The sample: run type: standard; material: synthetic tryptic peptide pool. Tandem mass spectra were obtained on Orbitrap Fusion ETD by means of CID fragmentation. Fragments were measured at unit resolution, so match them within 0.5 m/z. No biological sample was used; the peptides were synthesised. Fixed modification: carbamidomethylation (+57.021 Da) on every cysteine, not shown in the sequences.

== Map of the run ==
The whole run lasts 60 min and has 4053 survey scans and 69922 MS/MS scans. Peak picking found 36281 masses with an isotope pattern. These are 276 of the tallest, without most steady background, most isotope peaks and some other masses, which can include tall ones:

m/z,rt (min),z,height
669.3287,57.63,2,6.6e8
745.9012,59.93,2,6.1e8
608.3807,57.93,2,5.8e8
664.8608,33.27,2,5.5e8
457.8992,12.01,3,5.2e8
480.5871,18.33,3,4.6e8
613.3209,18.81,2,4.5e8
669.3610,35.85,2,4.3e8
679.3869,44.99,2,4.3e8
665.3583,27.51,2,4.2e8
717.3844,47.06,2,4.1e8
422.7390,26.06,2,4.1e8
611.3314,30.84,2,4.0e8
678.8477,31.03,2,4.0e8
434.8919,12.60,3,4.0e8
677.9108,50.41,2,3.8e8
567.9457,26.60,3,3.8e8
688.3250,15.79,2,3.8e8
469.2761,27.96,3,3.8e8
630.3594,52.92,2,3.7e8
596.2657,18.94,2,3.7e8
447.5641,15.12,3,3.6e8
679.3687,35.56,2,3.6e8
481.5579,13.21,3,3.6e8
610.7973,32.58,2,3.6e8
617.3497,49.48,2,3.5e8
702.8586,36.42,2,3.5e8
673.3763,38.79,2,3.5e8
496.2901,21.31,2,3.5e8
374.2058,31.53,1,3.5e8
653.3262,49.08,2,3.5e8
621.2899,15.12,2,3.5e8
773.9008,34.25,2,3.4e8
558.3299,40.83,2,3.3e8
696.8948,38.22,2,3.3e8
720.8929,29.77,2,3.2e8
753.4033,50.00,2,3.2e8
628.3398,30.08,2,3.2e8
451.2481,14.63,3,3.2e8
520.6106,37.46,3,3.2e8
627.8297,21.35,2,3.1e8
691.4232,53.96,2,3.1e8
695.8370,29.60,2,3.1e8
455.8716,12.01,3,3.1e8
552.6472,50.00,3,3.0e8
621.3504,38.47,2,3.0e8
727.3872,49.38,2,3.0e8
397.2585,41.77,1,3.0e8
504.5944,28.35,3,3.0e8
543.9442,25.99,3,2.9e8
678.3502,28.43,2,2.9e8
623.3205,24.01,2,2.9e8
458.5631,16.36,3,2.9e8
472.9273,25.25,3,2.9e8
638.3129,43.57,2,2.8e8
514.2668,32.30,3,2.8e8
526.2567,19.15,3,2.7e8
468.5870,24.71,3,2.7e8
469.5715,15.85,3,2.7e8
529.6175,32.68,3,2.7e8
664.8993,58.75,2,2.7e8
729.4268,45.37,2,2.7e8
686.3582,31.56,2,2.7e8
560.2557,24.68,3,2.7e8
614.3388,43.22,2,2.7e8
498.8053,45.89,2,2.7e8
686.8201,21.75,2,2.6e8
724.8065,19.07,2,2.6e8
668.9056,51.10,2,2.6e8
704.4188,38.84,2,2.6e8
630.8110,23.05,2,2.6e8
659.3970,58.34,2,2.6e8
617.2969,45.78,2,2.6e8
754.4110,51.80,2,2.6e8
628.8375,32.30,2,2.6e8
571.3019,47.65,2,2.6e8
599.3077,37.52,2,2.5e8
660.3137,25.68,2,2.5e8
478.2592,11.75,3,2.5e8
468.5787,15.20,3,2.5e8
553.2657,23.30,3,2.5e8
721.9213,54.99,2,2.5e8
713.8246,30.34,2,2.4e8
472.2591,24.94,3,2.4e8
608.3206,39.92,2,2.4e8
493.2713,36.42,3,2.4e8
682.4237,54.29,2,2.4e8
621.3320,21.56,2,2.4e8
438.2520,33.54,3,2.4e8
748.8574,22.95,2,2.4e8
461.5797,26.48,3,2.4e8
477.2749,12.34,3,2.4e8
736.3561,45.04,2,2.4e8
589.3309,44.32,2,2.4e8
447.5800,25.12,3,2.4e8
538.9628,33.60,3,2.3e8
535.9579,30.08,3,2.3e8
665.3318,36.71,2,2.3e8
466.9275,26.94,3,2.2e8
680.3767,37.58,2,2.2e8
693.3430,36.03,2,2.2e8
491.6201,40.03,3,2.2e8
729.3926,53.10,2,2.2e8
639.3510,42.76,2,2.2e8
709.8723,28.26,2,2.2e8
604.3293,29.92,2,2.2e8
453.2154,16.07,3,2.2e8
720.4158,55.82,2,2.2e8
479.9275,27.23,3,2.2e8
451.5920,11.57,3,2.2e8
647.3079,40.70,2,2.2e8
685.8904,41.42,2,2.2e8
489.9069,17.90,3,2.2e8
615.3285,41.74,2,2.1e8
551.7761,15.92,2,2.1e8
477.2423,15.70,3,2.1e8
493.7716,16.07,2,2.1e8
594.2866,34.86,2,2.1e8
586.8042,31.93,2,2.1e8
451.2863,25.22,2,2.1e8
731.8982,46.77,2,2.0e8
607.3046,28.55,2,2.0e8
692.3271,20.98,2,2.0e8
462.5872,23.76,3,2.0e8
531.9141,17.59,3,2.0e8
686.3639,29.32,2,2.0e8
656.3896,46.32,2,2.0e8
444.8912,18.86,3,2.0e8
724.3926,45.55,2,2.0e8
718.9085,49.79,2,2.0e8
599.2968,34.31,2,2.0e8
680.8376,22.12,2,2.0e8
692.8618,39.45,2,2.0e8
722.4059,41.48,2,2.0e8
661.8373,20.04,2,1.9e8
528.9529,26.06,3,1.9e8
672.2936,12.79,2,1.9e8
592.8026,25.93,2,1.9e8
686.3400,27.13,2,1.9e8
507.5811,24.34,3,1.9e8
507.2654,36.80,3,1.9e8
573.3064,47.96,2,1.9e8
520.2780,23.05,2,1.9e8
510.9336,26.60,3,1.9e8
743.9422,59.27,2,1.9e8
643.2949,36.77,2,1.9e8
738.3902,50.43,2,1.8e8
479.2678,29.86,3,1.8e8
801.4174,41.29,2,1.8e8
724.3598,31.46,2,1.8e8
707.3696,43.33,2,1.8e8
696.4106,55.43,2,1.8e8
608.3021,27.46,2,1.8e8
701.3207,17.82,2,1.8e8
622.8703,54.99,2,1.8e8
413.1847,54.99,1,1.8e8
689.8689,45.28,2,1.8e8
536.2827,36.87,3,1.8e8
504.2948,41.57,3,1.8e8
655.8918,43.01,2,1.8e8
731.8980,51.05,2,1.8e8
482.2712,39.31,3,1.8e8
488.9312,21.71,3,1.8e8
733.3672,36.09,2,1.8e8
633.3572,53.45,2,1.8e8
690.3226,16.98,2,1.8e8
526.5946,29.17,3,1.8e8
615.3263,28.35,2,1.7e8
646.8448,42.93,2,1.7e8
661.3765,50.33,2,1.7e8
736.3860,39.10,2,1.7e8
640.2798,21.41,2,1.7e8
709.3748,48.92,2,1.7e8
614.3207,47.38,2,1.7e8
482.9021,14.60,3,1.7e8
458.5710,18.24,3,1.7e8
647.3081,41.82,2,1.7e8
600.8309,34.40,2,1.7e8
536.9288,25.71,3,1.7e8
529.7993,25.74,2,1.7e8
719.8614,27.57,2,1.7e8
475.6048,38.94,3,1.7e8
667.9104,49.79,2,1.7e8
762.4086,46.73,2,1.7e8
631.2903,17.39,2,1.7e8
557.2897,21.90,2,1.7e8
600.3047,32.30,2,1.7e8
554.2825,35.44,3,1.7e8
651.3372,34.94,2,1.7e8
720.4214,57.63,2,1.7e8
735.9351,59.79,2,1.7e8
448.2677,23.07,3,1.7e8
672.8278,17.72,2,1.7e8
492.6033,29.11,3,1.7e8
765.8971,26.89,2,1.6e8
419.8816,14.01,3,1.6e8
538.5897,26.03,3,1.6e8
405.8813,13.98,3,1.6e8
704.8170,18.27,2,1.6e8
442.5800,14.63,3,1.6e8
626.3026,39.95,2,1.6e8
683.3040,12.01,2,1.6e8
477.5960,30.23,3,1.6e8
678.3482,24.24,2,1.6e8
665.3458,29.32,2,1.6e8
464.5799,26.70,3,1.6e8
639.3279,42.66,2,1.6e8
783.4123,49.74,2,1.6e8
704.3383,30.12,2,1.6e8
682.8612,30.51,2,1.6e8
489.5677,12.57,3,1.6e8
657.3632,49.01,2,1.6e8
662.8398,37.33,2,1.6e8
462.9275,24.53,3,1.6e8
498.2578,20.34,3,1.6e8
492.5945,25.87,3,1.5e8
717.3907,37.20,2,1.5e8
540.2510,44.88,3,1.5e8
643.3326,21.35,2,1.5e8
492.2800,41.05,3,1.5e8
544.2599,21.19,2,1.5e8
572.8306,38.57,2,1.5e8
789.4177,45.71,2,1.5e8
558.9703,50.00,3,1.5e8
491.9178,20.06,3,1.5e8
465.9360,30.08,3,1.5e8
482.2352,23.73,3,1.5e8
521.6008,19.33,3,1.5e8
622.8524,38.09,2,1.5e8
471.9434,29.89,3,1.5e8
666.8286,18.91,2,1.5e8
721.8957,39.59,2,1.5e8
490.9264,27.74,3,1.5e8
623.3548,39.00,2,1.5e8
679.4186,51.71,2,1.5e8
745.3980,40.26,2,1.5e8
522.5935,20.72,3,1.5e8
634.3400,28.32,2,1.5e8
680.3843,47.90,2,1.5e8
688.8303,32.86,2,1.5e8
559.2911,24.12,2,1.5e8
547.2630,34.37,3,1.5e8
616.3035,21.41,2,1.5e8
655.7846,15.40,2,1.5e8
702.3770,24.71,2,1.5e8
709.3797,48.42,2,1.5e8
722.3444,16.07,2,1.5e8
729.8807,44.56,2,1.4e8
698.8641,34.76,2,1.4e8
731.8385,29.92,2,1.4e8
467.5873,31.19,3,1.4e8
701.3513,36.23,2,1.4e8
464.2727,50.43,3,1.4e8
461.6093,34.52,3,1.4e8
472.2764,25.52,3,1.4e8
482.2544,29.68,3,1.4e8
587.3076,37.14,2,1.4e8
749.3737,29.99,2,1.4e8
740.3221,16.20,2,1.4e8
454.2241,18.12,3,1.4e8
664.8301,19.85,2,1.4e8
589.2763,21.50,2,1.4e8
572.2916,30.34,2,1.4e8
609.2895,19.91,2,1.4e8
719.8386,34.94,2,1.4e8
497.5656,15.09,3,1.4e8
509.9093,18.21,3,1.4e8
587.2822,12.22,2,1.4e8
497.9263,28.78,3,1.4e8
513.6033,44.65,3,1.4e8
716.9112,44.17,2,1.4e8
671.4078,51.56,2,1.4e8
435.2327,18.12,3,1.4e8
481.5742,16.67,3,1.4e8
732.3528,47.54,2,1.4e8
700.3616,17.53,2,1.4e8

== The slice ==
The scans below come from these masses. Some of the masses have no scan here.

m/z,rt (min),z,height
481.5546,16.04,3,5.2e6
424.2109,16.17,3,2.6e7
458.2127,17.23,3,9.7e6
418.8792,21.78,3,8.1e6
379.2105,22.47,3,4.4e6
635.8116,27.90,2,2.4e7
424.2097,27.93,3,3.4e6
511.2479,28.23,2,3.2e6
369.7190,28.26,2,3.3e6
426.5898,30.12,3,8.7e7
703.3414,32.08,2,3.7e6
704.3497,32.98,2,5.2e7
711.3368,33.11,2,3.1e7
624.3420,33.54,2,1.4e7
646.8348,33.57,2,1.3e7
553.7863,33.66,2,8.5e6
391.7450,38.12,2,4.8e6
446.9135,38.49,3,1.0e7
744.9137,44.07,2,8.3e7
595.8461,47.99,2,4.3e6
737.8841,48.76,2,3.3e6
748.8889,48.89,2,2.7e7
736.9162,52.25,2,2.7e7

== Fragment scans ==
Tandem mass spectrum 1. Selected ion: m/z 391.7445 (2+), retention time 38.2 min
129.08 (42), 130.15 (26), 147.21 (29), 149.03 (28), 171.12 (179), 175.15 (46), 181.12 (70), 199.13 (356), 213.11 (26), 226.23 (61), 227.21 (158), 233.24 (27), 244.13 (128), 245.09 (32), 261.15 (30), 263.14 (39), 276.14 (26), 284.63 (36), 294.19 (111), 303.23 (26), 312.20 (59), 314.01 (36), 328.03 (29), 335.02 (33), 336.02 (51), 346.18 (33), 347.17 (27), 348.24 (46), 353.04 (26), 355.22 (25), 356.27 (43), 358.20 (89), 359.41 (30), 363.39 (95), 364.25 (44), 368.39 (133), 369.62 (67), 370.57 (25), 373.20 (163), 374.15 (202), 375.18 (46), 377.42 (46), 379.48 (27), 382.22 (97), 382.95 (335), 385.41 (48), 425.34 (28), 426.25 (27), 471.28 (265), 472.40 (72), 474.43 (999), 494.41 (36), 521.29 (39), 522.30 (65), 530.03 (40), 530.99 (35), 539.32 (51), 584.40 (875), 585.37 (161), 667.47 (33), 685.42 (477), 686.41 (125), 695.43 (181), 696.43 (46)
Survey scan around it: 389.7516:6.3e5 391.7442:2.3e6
Assignments: 584.40 = y5; 685.42 = y6; 199.13 = b2; 382.95 = precursor-H2O++; 471.28 = y4; 171.12 = a2; 585.37 = y5 isotope; 244.13 = y2; 686.41 = y6 isotope; 294.19 = b3-H2O; 358.20 = y3; 472.40 = y4 isotope; 181.12 = b2-H2O; 522.30 = b5-NH3; 312.20 = b3; 539.32 = b5; 129.08 = y1-H2O; 521.29 = b5-H2O; 667.47 = y6-H2O; 147.21 = y1; 425.34 = b4
Top hit: PTLLNPK
Confidence: 99%
Alternatives: n/a

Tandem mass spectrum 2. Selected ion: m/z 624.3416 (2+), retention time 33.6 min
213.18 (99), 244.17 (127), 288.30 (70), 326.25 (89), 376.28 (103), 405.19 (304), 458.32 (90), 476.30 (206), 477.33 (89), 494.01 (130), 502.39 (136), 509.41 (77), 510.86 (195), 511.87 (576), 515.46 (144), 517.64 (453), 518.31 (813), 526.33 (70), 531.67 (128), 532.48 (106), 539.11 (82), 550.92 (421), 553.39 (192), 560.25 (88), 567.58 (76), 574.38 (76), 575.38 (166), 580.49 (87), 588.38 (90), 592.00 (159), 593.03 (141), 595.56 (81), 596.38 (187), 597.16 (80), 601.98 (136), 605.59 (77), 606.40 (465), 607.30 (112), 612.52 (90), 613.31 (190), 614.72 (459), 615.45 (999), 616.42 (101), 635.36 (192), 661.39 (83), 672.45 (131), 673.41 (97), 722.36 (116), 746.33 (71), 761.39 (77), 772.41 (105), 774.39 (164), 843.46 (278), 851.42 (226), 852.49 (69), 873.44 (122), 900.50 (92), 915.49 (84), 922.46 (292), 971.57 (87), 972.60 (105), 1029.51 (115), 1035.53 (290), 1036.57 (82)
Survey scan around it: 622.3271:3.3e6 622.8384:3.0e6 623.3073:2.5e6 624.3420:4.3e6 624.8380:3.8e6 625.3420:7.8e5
Assignments: 615.45 = precursor-H2O++; 518.31 = y9++; 405.19 = y3; 922.46 = y8; 1035.53 = y9; 843.46 = b8; 851.42 = y7; 476.30 = y4; 575.38 = y5; 722.36 = y6; 772.41 = b7; 213.18 = b2; 477.33 = y4 isotope; 326.25 = b3; 1036.57 = y9 isotope; 288.30 = y5++; 526.33 = b5; 852.49 = y7 isotope
Top hit: LVLAEM[Oxidation]VATER
Confidence: 99%
Alternatives: n/a

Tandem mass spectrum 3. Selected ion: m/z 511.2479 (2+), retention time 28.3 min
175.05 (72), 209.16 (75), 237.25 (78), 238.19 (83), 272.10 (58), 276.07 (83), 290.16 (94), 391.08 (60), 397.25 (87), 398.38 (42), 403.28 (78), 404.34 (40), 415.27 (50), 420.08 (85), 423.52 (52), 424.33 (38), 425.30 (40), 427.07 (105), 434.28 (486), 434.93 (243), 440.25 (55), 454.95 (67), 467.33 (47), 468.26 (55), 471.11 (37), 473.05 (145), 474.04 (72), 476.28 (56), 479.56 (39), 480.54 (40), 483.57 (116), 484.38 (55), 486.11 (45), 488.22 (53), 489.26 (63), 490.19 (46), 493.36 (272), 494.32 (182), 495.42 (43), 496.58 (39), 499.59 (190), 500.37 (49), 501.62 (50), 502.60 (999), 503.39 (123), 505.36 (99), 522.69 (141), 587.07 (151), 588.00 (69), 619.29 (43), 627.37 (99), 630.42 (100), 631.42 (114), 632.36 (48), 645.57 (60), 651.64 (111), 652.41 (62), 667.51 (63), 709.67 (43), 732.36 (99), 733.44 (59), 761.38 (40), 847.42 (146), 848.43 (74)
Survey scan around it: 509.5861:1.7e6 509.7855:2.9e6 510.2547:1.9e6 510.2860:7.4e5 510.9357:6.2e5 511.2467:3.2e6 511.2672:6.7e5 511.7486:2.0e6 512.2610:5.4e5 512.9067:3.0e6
Assignments: 502.60 = precursor-H2O++; 847.42 = y7 or b8; 631.42 = y5; 732.36 = b7 or y6; 290.16 = b3 or y2; 403.28 = y3; 488.22 = b5-H2O; 632.36 = y5 isotope; 619.29 = b6
Top hit: SSDTDLLDR
Confidence: 99%
Alternatives: n/a

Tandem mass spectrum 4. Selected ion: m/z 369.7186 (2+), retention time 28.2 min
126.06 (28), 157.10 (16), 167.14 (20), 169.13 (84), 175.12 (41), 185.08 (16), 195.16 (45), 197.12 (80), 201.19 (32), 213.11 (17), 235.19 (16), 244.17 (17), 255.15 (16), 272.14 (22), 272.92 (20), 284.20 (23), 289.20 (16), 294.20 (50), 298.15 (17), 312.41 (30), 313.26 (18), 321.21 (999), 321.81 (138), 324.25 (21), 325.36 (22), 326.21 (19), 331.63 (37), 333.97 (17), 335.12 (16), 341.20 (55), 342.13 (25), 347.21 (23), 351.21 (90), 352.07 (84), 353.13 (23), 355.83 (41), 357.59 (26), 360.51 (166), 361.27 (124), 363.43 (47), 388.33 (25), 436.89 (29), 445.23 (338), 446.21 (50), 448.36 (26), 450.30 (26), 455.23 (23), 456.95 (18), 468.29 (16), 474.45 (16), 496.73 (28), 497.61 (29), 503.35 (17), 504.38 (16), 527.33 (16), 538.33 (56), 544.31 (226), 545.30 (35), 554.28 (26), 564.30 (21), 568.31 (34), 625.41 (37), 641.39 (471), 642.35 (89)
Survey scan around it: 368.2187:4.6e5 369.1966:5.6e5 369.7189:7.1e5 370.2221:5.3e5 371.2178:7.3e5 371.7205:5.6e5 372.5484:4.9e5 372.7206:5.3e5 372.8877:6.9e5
Assignments: 321.21 = y6++; 641.39 = y6; 445.23 = y4; 544.31 = y5; 360.51 = precursor-H2O++; 351.21 = b4; 642.35 = y6 isotope; 294.20 = b3; 446.21 = y4 isotope; 195.16 = b2; 175.12 = y1; 545.30 = y5 isotope; 450.30 = b5; 388.33 = y3; 272.14 = y2-NH3; 564.30 = b6
Top hit: PPVGVNR
Confidence: 99%
Alternatives: n/a

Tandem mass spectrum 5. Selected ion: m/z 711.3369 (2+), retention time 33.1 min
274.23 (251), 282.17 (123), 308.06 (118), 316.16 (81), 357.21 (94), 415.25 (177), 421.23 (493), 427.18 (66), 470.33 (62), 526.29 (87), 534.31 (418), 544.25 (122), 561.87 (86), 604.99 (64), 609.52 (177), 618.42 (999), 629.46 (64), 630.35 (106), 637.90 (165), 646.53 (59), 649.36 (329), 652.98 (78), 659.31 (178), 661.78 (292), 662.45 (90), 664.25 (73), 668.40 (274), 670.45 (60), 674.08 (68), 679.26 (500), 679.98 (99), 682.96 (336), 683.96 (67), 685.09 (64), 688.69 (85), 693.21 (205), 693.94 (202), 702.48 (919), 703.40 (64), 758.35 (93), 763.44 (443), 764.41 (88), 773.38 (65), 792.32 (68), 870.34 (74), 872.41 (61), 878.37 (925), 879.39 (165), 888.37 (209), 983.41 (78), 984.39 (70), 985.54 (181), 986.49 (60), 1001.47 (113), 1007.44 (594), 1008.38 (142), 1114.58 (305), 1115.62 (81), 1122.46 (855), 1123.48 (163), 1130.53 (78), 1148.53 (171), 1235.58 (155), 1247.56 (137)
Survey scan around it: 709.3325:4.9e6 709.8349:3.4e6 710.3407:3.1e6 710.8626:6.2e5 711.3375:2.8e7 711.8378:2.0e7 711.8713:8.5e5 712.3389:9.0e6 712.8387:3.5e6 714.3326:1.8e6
Assignments: 618.42 = y10++; 878.37 = y7; 702.48 = precursor-H2O++; 1122.46 = y9; 1007.44 = y8; 763.44 = y6; 534.31 = y4; 649.36 = y5; 661.78 = y11++; 888.37 = b8; 659.31 = b6; 415.25 = b4; 879.39 = y7 isotope; 1123.48 = y9 isotope; 1235.58 = y10; 1008.38 = y8 isotope; 282.17 = b3-H2O; 544.25 = b5; 764.41 = y6 isotope; 526.29 = b5-H2O; 561.87 = y9++; 870.34 = b8-H2O; 773.38 = b7
Top hit: VSLDEDNDRLM[Oxidation]V
Confidence: 90%
Alternatives: VSLDEDNDLRM[Oxidation]V (prob. 10%)
The order of two neighbouring residues is in doubt.

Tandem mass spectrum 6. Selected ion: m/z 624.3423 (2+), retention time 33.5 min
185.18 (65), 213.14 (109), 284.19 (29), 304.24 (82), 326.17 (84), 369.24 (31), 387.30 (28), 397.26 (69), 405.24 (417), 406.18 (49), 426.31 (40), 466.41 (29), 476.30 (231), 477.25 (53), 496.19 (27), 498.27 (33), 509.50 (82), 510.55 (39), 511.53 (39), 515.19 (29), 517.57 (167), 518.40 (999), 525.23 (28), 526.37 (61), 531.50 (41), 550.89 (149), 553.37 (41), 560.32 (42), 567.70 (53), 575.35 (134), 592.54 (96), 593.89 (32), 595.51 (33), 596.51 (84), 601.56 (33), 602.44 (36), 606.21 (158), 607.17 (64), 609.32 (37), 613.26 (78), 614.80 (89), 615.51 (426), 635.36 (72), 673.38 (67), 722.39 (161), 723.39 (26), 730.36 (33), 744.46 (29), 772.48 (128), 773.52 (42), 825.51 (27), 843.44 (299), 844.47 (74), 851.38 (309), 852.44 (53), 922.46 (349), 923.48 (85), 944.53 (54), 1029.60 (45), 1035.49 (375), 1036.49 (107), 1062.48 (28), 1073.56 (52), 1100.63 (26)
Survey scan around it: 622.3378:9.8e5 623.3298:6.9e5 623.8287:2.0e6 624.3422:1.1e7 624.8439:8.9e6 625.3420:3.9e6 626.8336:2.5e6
The same precursor as scan 2 and at about the same time. The peaks in common include that scan's y3, y4, y5, y6, y7, y8, y9 and y9++.
Assignments: 518.40 = y9++; 615.51 = precursor-H2O++; 405.24 = y3; 1035.49 = y9; 922.46 = y8; 851.38 = y7; 843.44 = b8; 476.30 = y4; 722.39 = y6; 575.35 = y5; 772.48 = b7; 213.14 = b2; 1036.49 = y9 isotope; 923.48 = y8 isotope; 326.17 = b3; 509.50 = y9-H2O++; 304.24 = y2; 844.47 = b8 isotope; 397.26 = b4; 673.38 = b6; 185.18 = a2; 526.37 = b5; 944.53 = b9; 852.44 = y7 isotope; 477.25 = y4 isotope; 1073.56 = b10; 406.18 = y3 isotope; 773.52 = b7 isotope; 426.31 = y7++; 369.24 = a4; 744.46 = a7; 387.30 = y3-H2O; 825.51 = b8-H2O; 723.39 = y6 isotope
Top hit: LVLAEM[Oxidation]VATER
Confidence: 99%
Alternatives: n/a

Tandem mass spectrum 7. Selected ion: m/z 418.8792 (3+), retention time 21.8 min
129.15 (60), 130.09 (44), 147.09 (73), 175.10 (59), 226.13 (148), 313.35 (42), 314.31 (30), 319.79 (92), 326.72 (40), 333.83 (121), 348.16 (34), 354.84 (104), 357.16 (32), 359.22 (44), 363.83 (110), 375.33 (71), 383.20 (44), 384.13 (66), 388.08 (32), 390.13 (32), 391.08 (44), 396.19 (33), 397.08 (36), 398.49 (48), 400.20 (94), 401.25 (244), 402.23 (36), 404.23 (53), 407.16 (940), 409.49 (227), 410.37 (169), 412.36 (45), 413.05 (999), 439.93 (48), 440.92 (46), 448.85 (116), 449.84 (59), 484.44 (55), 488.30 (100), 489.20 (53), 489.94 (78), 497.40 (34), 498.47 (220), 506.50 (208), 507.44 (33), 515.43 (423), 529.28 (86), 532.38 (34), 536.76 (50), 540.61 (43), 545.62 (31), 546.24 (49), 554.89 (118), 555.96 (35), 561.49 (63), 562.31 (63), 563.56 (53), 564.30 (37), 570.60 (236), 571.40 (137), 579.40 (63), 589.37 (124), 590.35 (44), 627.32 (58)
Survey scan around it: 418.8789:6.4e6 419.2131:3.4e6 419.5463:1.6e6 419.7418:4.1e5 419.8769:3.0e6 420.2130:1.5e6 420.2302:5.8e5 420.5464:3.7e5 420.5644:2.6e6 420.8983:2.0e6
Assignments: 413.05 = precursor-H2O+++; 515.43 = y9++; 498.47 = b9++; 506.50 = y9-H2O++; 226.13 = b2; 589.37 = y5; 333.83 = b6++; 554.89 = b10++; 448.85 = b8++; 363.83 = y6++; 354.84 = y6-H2O++; 488.30 = y4; 529.28 = b5; 147.09 = y1; 129.15 = y1-H2O; 590.35 = y5 isotope; 359.22 = y3; 396.19 = b4-H2O; 357.16 = b3
Top hit: PQMGDHTEVLK
Confidence: 99%
Alternatives: n/a

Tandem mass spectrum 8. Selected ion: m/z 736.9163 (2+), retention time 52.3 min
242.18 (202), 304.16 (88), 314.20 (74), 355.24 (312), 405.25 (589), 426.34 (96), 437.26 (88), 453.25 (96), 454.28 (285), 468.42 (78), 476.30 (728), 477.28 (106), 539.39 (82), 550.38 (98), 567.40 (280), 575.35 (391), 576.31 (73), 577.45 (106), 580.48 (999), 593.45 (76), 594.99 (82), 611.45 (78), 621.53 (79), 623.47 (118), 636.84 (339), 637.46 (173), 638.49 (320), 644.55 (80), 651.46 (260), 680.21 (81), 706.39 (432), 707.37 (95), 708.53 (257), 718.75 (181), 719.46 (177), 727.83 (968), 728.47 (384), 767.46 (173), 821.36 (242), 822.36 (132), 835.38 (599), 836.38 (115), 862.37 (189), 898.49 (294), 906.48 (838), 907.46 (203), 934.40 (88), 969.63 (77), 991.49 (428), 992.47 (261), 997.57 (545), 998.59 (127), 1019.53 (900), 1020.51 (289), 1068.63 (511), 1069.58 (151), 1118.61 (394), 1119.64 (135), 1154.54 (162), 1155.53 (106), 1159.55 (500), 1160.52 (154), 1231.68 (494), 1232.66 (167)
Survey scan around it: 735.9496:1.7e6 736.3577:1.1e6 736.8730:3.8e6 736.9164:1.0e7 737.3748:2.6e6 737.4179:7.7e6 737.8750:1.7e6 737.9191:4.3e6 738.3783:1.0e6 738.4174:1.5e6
Against scan 6, this peptide measures about 225.15 Da heavier. The peaks in common include that scan's y2, y3, y4 and y5. Moved by the same mass: scan 6's b6 to 898.49 (b8 here), b7 to 997.57 (b9 here), b8 to 1068.63 (b10 here).
Assignments: 727.83 = precursor-H2O++; 1019.53 = y9; 906.48 = y8; 476.30 = y4; 835.38 = y7; 405.25 = y3; 997.57 = b9; 1068.63 = b10; 1231.68 = y11; 706.39 = y6; 1118.61 = y10; 575.35 = y5; 638.49 = b6; 355.24 = b3; 898.49 = b8; 1020.51 = y9 isotope; 454.28 = b4; 567.40 = b5; 907.46 = y8 isotope; 242.18 = b2; 767.46 = b7; 1232.66 = y11 isotope; 1069.58 = b10 isotope; 1119.64 = y10 isotope; 998.59 = b9 isotope; 836.38 = y7 isotope; 477.28 = y4 isotope; 550.38 = b5-NH3; 426.34 = a4; 707.37 = y6 isotope; 437.26 = b4-NH3; 304.16 = y2; 539.39 = a5; 621.53 = b6-NH3; 969.63 = a9; 576.31 = y5 isotope
Top hit: LQLVLAEMVATER
Confidence: 99%
Alternatives: n/a

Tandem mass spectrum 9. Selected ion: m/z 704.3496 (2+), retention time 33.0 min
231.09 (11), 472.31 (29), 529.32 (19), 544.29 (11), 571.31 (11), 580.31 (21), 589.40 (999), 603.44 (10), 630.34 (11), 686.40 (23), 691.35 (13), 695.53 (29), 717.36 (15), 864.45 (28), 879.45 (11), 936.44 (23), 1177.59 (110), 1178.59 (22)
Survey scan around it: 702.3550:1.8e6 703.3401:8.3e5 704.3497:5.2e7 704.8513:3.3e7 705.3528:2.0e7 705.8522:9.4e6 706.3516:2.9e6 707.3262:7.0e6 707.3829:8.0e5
Assignments: 589.40 = y11++; 1177.59 = y11; 472.31 = y4; 695.53 = precursor-H2O++; 864.45 = y8; 936.44 = b9; 1178.59 = y11 isotope; 580.31 = y11-H2O++; 529.32 = y5; 717.36 = y7; 691.35 = b6; 544.29 = b5; 879.45 = b8; 231.09 = b2; 630.34 = y6
Top hit: MVPSEFSTGPVEK
Confidence: 99%
Alternatives: n/a

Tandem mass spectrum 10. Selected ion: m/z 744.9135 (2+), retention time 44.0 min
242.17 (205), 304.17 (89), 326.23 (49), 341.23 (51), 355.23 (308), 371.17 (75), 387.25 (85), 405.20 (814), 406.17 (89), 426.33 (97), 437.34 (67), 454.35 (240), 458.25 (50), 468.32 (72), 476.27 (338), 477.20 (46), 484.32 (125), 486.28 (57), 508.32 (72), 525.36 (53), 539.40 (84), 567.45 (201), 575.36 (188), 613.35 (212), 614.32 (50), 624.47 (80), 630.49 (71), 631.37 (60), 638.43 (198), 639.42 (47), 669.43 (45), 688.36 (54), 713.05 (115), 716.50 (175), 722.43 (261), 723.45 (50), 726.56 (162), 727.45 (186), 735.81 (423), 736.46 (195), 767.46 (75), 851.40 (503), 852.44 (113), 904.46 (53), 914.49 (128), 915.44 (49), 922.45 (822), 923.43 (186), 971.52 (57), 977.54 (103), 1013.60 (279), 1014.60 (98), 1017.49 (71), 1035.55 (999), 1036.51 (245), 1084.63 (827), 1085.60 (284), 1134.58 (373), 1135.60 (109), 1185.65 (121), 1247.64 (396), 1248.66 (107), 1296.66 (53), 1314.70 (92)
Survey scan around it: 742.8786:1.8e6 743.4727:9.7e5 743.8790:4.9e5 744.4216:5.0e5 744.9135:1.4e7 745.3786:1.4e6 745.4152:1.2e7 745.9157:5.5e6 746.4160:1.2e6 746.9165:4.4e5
Compared with scan 8, this peptide measures about 15.99 Da heavier. Shared peaks include that scan's b4, b5, b6, b7, y2, y3, y4 and y5. Moved by the same mass: scan 8's b8 to 914.49, b9 to 1013.60, b10 to 1084.63, y6 to 722.43, y7 to 851.40.
Assignments: 1035.55 = y9; 1084.63 = b10; 922.45 = y8; 405.20 = y3; 851.40 = y7; 735.81 = precursor-H2O++; 1247.64 = y11; 1134.58 = y10; 476.27 = y4; 355.23 = b3; 1085.60 = b10 isotope; 1013.60 = b9; 722.43 = y6; 1036.51 = y9 isotope; 454.35 = b4; 242.17 = b2; 567.45 = b5; 638.43 = b6; 575.36 = y5; 923.43 = y8 isotope; 914.49 = b8; 1185.65 = b11; 852.44 = y7 isotope; 1135.60 = y10 isotope; 1248.66 = y11 isotope; 1014.60 = b9 isotope; 426.33 = a4 or y7++; 1314.70 = b12; 304.17 = y2; 406.17 = y3 isotope; 387.25 = y3-H2O; 539.40 = a5; 624.47 = y11++; 767.46 = b7; 1017.49 = y9-H2O; 437.34 = b4-NH3; 688.36 = y12++; 904.46 = y8-H2O; 1296.66 = b12-H2O; 723.45 = y6 isotope; 458.25 = y4-H2O; 915.44 = b8 isotope; 639.42 = b6 isotope; 477.20 = y4 isotope
Top hit: LQLVLAEM[Oxidation]VATER
Confidence: 99%
Alternatives: n/a

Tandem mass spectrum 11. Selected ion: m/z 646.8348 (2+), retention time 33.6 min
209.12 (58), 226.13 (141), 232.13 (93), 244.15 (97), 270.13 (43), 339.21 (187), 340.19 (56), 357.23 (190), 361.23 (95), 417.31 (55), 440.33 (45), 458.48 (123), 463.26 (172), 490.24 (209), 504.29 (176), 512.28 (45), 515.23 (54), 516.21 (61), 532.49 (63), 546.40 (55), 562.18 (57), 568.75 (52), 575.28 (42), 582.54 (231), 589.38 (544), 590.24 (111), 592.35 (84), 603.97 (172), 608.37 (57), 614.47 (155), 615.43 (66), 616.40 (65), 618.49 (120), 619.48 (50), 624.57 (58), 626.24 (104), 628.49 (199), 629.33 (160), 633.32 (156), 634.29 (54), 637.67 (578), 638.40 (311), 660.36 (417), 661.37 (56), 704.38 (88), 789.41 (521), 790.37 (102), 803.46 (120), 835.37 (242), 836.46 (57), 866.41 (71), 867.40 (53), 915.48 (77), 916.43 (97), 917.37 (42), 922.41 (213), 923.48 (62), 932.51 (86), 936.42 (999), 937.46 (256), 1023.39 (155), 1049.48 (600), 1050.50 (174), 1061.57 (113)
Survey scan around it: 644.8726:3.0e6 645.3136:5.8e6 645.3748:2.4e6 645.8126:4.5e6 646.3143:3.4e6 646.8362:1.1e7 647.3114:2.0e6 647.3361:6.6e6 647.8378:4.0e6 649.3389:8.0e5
Assignments: 936.42 = y8; 1049.48 = y9; 637.67 = precursor-H2O++; 589.38 = y5; 789.41 = y7; 660.36 = y6; 937.46 = y8 isotope; 490.24 = y4; 357.23 = b3; 339.21 = b3-H2O; 504.29 = b4; 1050.50 = y9 isotope; 633.32 = b5; 226.13 = b2-H2O; 803.46 = b7; 1061.57 = b9; 590.24 = y5 isotope; 790.37 = y7 isotope; 244.15 = b2; 361.23 = y3; 232.13 = y2; 704.38 = b6; 932.51 = b8; 915.48 = b8-NH3; 661.37 = y6 isotope; 634.29 = b5 isotope
Top hit: DKLFEAVEEGR
Confidence: 99%
Alternatives: n/a

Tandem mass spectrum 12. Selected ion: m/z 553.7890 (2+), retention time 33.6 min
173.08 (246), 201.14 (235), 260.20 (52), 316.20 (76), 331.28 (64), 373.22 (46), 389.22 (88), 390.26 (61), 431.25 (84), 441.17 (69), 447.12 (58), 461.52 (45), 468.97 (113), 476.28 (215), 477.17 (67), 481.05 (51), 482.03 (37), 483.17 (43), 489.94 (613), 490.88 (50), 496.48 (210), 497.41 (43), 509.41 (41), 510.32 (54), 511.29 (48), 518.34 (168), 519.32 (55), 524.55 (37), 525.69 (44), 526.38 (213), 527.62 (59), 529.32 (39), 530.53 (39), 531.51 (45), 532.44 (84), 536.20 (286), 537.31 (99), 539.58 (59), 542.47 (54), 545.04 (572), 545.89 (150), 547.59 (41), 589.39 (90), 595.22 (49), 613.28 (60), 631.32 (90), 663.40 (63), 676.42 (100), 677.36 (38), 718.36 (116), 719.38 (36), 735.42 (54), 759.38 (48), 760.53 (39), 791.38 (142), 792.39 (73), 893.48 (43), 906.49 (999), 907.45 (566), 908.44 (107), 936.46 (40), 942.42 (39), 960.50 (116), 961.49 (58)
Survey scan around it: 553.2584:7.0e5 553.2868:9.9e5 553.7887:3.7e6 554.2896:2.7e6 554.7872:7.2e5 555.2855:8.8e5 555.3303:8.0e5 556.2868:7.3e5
Assignments: 906.49 = y8; 545.04 = precursor-H2O++; 907.45 = y8 isotope; 173.08 = a2; 201.14 = b2; 476.28 = y4; 518.34 = b5; 791.38 = y7; 718.36 = b7; 960.50 = b9; 676.42 = y6; 631.32 = b6; 589.39 = y5; 389.22 = y3; 431.25 = b4; 316.20 = b3; 792.39 = y7 isotope; 477.17 = y4 isotope; 613.28 = b6-H2O; 961.49 = b9 isotope; 519.32 = b5 isotope; 510.32 = y9++; 260.20 = y2; 942.42 = b9-H2O; 677.36 = y6 isotope; 719.38 = b7 isotope
Top hit: SLDDSISEIK
Confidence: 99%
Alternatives: n/a

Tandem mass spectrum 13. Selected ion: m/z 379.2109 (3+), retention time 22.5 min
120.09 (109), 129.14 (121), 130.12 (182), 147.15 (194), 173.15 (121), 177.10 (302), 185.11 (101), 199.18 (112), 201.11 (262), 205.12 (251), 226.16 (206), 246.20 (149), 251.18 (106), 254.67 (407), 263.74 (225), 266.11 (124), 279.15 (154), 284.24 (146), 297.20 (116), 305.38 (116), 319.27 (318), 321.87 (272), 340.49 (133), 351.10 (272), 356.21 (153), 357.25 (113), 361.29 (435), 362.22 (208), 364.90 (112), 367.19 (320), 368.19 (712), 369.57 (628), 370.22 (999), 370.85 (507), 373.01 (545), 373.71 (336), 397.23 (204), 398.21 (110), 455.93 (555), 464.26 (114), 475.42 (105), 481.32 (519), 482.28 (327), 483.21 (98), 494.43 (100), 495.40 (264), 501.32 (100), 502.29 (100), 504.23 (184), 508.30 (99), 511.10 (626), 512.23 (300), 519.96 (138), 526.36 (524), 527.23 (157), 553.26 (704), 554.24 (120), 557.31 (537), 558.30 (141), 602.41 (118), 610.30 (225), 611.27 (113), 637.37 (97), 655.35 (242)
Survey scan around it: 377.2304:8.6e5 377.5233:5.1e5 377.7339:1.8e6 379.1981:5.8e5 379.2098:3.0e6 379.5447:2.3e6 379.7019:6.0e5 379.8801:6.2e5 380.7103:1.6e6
Assignments: 370.22 = b7++; 368.19 = b4; 455.93 = y8++; 526.36 = y4; 481.32 = b5; 361.29 = b7-H2O++; 495.40 = b9++; 655.35 = y5; 610.30 = b6; 226.16 = b2; 397.23 = y3; 147.15 = y1; 527.23 = y4 isotope; 279.15 = b3-H2O; 284.24 = y2; 519.96 = y9++; 129.14 = y1-H2O; 297.20 = b3; 611.27 = b6 isotope
Top hit: PQAALEEIHK
Confidence: 99%
Alternatives: n/a

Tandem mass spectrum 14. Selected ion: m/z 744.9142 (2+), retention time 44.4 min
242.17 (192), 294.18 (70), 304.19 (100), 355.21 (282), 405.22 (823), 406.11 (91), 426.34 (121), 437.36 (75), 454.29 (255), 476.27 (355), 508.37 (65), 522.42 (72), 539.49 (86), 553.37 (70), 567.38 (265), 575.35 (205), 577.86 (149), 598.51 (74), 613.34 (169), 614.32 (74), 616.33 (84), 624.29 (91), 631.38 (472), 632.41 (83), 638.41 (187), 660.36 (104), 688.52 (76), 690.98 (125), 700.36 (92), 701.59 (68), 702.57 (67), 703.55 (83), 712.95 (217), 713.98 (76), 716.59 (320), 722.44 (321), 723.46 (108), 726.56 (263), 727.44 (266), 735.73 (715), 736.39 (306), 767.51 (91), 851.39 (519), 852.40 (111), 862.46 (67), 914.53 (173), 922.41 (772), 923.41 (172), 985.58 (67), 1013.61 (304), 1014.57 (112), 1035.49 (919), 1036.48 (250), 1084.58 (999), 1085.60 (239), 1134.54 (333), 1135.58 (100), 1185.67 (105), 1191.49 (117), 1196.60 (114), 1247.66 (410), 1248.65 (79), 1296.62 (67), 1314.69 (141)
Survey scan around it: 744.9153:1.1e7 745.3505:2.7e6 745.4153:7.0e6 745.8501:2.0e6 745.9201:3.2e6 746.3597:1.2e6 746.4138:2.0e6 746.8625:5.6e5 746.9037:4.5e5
Same precursor as scan 10 and at about the same time. The peaks in common include scan 10's y6, y7, y8, y9, y10, y11, y11++ and y12++.
Assignments: 1084.58 = b10; 1035.49 = y9; 405.22 = y3; 922.41 = y8; 735.73 = precursor-H2O++; 851.39 = y7; 1247.66 = y11; 476.27 = y4; 1134.54 = y10; 722.44 = y6; 1013.61 = b9; 355.21 = b3; 567.38 = b5; 454.29 = b4; 1036.48 = y9 isotope; 1085.60 = b10 isotope; 575.35 = y5; 242.17 = b2; 638.41 = b6; 914.53 = b8; 923.41 = y8 isotope; 1314.69 = b12; 426.34 = a4 or y7++; 1014.57 = b9 isotope; 852.40 = y7 isotope; 723.46 = y6 isotope; 1185.67 = b11; 304.19 = y2; 1135.58 = y10 isotope; 767.51 = b7; 406.11 = y3 isotope; 624.29 = y11++; 1248.65 = y11 isotope; 688.52 = y12++; 437.36 = b4-NH3; 1296.62 = b12-H2O; 985.58 = a9
Top hit: LQLVLAEM[Oxidation]VATER
Confidence: 99%
Alternatives: n/a

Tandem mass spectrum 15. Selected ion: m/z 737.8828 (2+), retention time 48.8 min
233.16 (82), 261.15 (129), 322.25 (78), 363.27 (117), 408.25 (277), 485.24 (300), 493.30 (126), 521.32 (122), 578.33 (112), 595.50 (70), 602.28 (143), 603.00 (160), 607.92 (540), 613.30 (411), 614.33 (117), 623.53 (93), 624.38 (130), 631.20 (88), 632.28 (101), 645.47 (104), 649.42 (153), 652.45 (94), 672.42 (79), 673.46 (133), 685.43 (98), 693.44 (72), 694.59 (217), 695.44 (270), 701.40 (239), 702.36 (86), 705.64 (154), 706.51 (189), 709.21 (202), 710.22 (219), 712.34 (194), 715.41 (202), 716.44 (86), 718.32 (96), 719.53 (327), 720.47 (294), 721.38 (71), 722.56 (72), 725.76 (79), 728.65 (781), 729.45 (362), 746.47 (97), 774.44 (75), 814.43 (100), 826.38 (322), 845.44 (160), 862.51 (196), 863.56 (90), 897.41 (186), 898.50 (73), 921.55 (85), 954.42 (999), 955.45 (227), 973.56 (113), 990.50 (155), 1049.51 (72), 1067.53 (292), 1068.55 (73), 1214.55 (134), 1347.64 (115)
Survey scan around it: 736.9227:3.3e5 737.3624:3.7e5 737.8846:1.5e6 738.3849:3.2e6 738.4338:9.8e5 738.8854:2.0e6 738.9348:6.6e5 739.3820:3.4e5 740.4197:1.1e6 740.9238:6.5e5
Assignments: 954.42 = y8; 728.65 = precursor-H2O++; 607.92 = y10++; 613.30 = y4; 826.38 = y6; 485.24 = y3; 1067.53 = y9; 408.25 = b3; 955.45 = y8 isotope; 862.51 = b8; 712.34 = y5; 897.41 = y7; 845.44 = b8-NH3; 990.50 = b9; 649.42 = b6; 1214.55 = y10; 261.15 = b2; 493.30 = a4; 521.32 = b4; 614.33 = y4 isotope; 973.56 = b9-NH3; 578.33 = b5; 746.47 = b7-NH3; 863.56 = b8 isotope; 233.16 = a2; 322.25 = y2; 1068.55 = y9 isotope; 898.50 = y7 isotope; 1049.51 = y9-H2O
Top hit: FLFLGANVQYM[Oxidation]R
Confidence: 99%
Alternatives: n/a

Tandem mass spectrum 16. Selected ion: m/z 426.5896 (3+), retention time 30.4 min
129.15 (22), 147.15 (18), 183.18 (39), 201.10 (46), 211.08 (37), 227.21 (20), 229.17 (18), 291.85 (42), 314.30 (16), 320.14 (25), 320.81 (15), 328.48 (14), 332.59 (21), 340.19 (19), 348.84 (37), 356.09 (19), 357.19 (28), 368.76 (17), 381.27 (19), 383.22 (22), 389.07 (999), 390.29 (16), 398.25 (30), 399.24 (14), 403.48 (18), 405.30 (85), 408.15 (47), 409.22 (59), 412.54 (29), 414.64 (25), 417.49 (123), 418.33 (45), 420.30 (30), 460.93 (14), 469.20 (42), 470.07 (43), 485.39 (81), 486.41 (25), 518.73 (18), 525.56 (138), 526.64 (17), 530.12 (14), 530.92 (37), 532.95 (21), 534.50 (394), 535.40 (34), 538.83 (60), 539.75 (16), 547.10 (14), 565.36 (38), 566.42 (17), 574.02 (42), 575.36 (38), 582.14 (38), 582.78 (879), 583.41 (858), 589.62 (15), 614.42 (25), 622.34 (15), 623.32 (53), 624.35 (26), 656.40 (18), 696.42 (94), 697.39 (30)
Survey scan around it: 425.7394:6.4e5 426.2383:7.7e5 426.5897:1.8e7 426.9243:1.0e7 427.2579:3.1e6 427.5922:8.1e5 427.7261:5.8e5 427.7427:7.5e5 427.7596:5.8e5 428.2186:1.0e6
Assignments: -
Top hit: no peptide assigned

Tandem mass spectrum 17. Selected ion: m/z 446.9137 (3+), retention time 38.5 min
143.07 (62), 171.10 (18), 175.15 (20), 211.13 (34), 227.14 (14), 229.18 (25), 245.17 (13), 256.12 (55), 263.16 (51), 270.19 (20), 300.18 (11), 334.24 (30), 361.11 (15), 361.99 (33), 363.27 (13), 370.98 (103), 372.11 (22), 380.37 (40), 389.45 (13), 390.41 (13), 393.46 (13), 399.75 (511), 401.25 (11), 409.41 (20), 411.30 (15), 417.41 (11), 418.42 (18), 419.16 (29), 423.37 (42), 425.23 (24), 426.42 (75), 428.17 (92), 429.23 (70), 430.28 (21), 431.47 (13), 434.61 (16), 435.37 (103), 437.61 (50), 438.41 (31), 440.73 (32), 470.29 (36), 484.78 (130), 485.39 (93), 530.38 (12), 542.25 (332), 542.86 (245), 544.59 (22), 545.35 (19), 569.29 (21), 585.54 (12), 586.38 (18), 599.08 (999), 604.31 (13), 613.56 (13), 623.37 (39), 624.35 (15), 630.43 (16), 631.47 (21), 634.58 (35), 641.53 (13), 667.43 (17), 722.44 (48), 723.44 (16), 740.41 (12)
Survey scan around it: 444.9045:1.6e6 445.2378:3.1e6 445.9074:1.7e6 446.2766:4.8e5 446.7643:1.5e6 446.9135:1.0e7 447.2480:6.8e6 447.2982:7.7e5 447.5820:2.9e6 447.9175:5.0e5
Assignments: 599.08 = y10++; 399.75 = y10+++; 542.25 = y9++; 484.78 = y8++; 435.37 = y7++; 370.98 = y6++ or b4; 143.07 = b2; 256.12 = b3; 470.29 = b5; 634.58 = y11++; 175.15 = y1
Top hit: AALDVEPIHAFR
Confidence: 99%
Alternatives: n/a

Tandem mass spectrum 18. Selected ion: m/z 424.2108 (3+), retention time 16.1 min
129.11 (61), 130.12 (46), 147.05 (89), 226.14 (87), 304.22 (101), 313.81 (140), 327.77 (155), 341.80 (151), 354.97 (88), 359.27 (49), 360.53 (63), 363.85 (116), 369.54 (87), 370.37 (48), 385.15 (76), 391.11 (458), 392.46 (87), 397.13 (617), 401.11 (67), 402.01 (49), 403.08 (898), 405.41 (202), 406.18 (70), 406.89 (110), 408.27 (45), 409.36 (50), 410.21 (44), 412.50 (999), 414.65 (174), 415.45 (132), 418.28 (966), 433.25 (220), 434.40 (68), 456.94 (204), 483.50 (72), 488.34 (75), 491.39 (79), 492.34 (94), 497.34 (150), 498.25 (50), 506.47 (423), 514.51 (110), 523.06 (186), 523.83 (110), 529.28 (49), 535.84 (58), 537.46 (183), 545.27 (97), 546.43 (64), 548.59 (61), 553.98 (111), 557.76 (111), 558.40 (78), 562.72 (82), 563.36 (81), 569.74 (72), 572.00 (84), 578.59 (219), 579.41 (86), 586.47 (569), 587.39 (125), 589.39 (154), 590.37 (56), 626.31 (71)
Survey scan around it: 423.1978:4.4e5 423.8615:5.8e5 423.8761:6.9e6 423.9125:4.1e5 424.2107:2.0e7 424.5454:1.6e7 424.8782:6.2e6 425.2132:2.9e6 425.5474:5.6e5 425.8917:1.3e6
Against scan 7, this peptide measures about 15.99 Da heavier. Recurring here: scan 7's b2, y1, y3, y4, y5 and y6++. Moved by the same mass, divided by the ion's charge: scan 7's b5 to 545.27, b6++ to 341.80, b8++ to 456.94, b9++ to 506.47, b10++ to 562.72.
Assignments: 418.28 = precursor-H2O+++; 506.47 = b9++; 456.94 = b8++; 589.39 = y5; 341.80 = b6++; 363.85 = y6++; 545.27 = b5; 147.05 = y1; 226.14 = b2; 392.46 = b7++; 562.72 = b10++; 488.34 = y4; 129.11 = y1-H2O; 590.37 = y5 isotope; 359.27 = y3
Top hit: PQM[Oxidation]GDHTEVLK
Confidence: 99%
Alternatives: n/a

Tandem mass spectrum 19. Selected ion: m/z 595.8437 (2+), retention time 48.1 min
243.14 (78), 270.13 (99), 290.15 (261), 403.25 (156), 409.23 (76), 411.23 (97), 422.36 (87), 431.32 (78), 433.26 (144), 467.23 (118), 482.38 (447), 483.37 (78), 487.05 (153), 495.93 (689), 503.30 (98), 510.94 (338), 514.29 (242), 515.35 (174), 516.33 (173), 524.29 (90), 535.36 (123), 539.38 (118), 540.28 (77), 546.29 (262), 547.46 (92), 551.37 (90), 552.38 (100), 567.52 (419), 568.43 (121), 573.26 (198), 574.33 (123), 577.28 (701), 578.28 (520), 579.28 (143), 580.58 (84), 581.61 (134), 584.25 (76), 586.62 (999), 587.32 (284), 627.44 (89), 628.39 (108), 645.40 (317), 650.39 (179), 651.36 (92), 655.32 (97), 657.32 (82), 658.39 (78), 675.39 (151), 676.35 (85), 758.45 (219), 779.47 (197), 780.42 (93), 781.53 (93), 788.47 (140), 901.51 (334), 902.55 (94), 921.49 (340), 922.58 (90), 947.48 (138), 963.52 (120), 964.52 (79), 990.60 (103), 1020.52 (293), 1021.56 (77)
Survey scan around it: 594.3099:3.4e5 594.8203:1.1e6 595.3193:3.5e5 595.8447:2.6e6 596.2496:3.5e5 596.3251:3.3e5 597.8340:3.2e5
Assignments: 586.62 = precursor-H2O++; 921.49 = y7; 510.94 = y8++; 901.51 = b8; 645.40 = y5; 1020.52 = y8; 546.29 = b5; 290.15 = y2; 758.45 = y6; 516.33 = y4; 403.25 = y3; 675.39 = b6; 433.26 = b4; 788.47 = b7; 270.13 = b3; 902.55 = b8 isotope; 547.46 = b5 isotope; 922.58 = y7 isotope; 676.35 = b6 isotope; 657.32 = b6-H2O; 1021.56 = y8 isotope
Top hit: AVVYIEILDR
Confidence: 90%
Alternatives: n/a

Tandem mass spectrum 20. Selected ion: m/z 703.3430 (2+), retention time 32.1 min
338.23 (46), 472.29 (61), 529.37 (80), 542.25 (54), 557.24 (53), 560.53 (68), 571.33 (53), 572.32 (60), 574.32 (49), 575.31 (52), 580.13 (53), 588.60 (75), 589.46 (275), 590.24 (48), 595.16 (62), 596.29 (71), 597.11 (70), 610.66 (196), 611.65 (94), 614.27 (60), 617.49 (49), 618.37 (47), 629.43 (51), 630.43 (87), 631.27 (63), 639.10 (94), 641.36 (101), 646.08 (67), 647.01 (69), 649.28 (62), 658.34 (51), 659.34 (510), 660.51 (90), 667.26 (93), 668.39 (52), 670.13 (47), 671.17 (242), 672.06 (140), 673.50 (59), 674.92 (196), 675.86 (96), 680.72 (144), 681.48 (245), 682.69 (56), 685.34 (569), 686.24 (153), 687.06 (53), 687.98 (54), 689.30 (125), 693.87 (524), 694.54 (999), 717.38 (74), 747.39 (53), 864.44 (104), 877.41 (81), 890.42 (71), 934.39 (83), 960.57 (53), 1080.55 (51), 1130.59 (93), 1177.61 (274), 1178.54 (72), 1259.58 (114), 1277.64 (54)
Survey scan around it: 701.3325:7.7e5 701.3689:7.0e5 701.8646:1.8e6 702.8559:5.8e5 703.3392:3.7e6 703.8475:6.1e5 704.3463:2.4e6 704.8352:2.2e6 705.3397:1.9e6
Assignments: -
Top hit: unknown

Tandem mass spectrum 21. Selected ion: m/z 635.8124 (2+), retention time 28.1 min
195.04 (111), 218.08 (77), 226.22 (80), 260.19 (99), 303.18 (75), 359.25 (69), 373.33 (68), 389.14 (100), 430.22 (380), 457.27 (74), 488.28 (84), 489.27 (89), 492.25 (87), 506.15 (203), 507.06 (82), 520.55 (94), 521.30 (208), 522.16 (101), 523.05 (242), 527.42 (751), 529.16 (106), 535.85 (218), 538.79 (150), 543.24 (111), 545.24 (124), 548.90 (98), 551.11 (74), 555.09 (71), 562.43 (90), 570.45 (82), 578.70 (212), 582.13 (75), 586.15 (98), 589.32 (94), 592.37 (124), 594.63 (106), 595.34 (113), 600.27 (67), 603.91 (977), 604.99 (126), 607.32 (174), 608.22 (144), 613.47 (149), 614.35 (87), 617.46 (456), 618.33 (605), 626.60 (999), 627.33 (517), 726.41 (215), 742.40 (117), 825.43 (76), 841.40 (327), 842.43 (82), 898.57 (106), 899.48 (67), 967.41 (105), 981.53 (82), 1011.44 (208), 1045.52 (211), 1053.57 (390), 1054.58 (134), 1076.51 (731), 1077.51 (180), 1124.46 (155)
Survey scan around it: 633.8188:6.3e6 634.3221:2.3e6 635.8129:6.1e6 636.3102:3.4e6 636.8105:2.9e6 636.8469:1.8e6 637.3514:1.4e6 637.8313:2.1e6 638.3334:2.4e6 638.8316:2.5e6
Same neutral mass as scan 18, in a different charge state, but 12 min later. Recurring here: that scan's b2, b5, y3, y4 and y5.
Assignments: 626.60 = precursor-H2O++; 430.22 = b4; 841.40 = y7; 726.41 = y6; 1045.52 = y9; 1011.44 = b9; 1124.46 = b10; 545.24 = b5; 898.57 = y8; 260.19 = y2; 589.32 = y5; 488.28 = y4; 842.43 = y7 isotope; 226.22 = b2; 359.25 = y3; 373.33 = b3; 899.48 = y8 isotope
Top hit: PQM[Oxidation]GDHTEVLK
Confidence: 99%
Alternatives: n/a

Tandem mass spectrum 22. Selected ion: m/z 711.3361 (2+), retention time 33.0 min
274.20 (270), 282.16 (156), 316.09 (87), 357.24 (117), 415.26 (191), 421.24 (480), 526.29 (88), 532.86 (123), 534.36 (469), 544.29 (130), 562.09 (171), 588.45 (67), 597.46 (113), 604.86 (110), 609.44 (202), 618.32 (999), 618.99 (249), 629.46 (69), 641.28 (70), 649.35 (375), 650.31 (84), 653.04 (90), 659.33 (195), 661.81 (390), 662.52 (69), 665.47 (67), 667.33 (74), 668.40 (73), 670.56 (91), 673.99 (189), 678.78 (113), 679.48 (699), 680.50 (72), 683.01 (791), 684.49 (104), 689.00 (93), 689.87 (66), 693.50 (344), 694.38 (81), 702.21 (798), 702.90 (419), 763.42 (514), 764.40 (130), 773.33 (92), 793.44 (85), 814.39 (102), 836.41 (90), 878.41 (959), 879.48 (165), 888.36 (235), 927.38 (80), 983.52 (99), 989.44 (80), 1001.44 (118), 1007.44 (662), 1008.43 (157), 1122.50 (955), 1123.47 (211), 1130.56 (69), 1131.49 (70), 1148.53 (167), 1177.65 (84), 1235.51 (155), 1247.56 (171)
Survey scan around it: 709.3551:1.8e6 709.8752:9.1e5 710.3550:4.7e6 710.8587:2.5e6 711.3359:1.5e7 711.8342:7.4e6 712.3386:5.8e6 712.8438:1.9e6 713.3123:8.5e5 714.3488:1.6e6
Same precursor as scan 5 and at about the same time. Shared peaks include that scan's y5, y6, y7, y8, y9, y10, y10++ and y11++.
Assignments: 618.32 = y10++; 878.41 = y7; 1122.50 = y9; 702.21 = precursor-H2O++; 1007.44 = y8; 763.42 = y6; 534.36 = y4; 661.81 = y11++; 649.35 = y5; 888.36 = b8; 1123.47 = y9 isotope; 659.33 = b6; 415.26 = b4; 879.48 = y7 isotope; 1008.43 = y8 isotope; 282.16 = b3-H2O; 1235.51 = y10; 544.29 = b5; 764.40 = y6 isotope; 773.33 = b7; 653.04 = b11++ or y11-H2O++; 526.29 = b5-H2O; 650.31 = y5 isotope; 989.44 = y8-H2O; 641.28 = b6-H2O
Top hit: VSLDEDNDRLM[Oxidation]V
Confidence: 98%
Alternatives: n/a

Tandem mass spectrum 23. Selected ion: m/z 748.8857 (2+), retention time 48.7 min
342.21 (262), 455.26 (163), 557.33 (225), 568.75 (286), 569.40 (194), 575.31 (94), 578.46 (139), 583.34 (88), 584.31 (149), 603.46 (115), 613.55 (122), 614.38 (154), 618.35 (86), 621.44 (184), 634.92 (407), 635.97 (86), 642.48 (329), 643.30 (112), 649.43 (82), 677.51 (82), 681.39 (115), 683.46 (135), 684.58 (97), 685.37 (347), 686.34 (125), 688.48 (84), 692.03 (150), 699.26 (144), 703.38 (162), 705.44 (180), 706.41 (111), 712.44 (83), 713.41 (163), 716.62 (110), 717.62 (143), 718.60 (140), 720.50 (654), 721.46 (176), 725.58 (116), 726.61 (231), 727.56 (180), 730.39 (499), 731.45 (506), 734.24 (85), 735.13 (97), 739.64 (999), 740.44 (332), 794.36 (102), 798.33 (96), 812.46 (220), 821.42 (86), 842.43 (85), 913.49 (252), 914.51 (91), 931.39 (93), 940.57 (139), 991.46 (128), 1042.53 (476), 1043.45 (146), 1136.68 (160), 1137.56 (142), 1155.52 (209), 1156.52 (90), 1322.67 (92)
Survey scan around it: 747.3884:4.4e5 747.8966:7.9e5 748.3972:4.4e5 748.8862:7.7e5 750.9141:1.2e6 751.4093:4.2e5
Assignments: 739.64 = precursor-H2O++; 1042.53 = y9; 634.92 = y11++; 685.37 = y6; 342.21 = b3; 913.49 = y8; 557.33 = y5; 812.46 = b7; 1155.52 = y10; 455.26 = b4; 584.31 = b5; 1043.45 = y9 isotope; 699.26 = b6; 940.57 = b8; 578.46 = y10++; 686.34 = y6 isotope; 681.39 = b6-H2O; 794.36 = b7-H2O; 798.33 = y7; 1322.67 = b12; 914.51 = y8 isotope; 1156.52 = y10 isotope
Top hit: DLLLEDLQD[Dehydrated]GEVR
Confidence: 55%
Alternatives: DLLLEDLQDGE[Dehydrated]VR (prob. 30%)
The doubt is over which residue is modified.

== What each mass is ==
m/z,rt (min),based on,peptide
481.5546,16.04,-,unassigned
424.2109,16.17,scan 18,PQM[Oxidation]GDHTEVLK
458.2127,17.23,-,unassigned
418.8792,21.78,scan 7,PQMGDHTEVLK
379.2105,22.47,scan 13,PQAALEEIHK
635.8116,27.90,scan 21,PQM[Oxidation]GDHTEVLK
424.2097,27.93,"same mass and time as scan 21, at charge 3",PQM[Oxidation]GDHTEVLK
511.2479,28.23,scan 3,SSDTDLLDR
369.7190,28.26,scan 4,PPVGVNR
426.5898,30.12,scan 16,unassigned
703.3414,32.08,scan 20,unassigned
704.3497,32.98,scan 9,MVPSEFSTGPVEK
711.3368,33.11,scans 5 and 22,VSLDEDNDRLM[Oxidation]V
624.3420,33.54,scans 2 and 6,LVLAEM[Oxidation]VATER
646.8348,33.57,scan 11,DKLFEAVEEGR
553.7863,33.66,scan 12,SLDDSISEIK
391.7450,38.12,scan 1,PTLLNPK
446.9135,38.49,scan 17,AALDVEPIHAFR
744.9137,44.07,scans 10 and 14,LQLVLAEM[Oxidation]VATER
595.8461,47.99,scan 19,AVVYIEILDR
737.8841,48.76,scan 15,FLFLGANVQYM[Oxidation]R
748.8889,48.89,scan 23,DLLLEDLQD[Dehydrated]GEVR (site uncertain)
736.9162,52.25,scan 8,LQLVLAEMVATER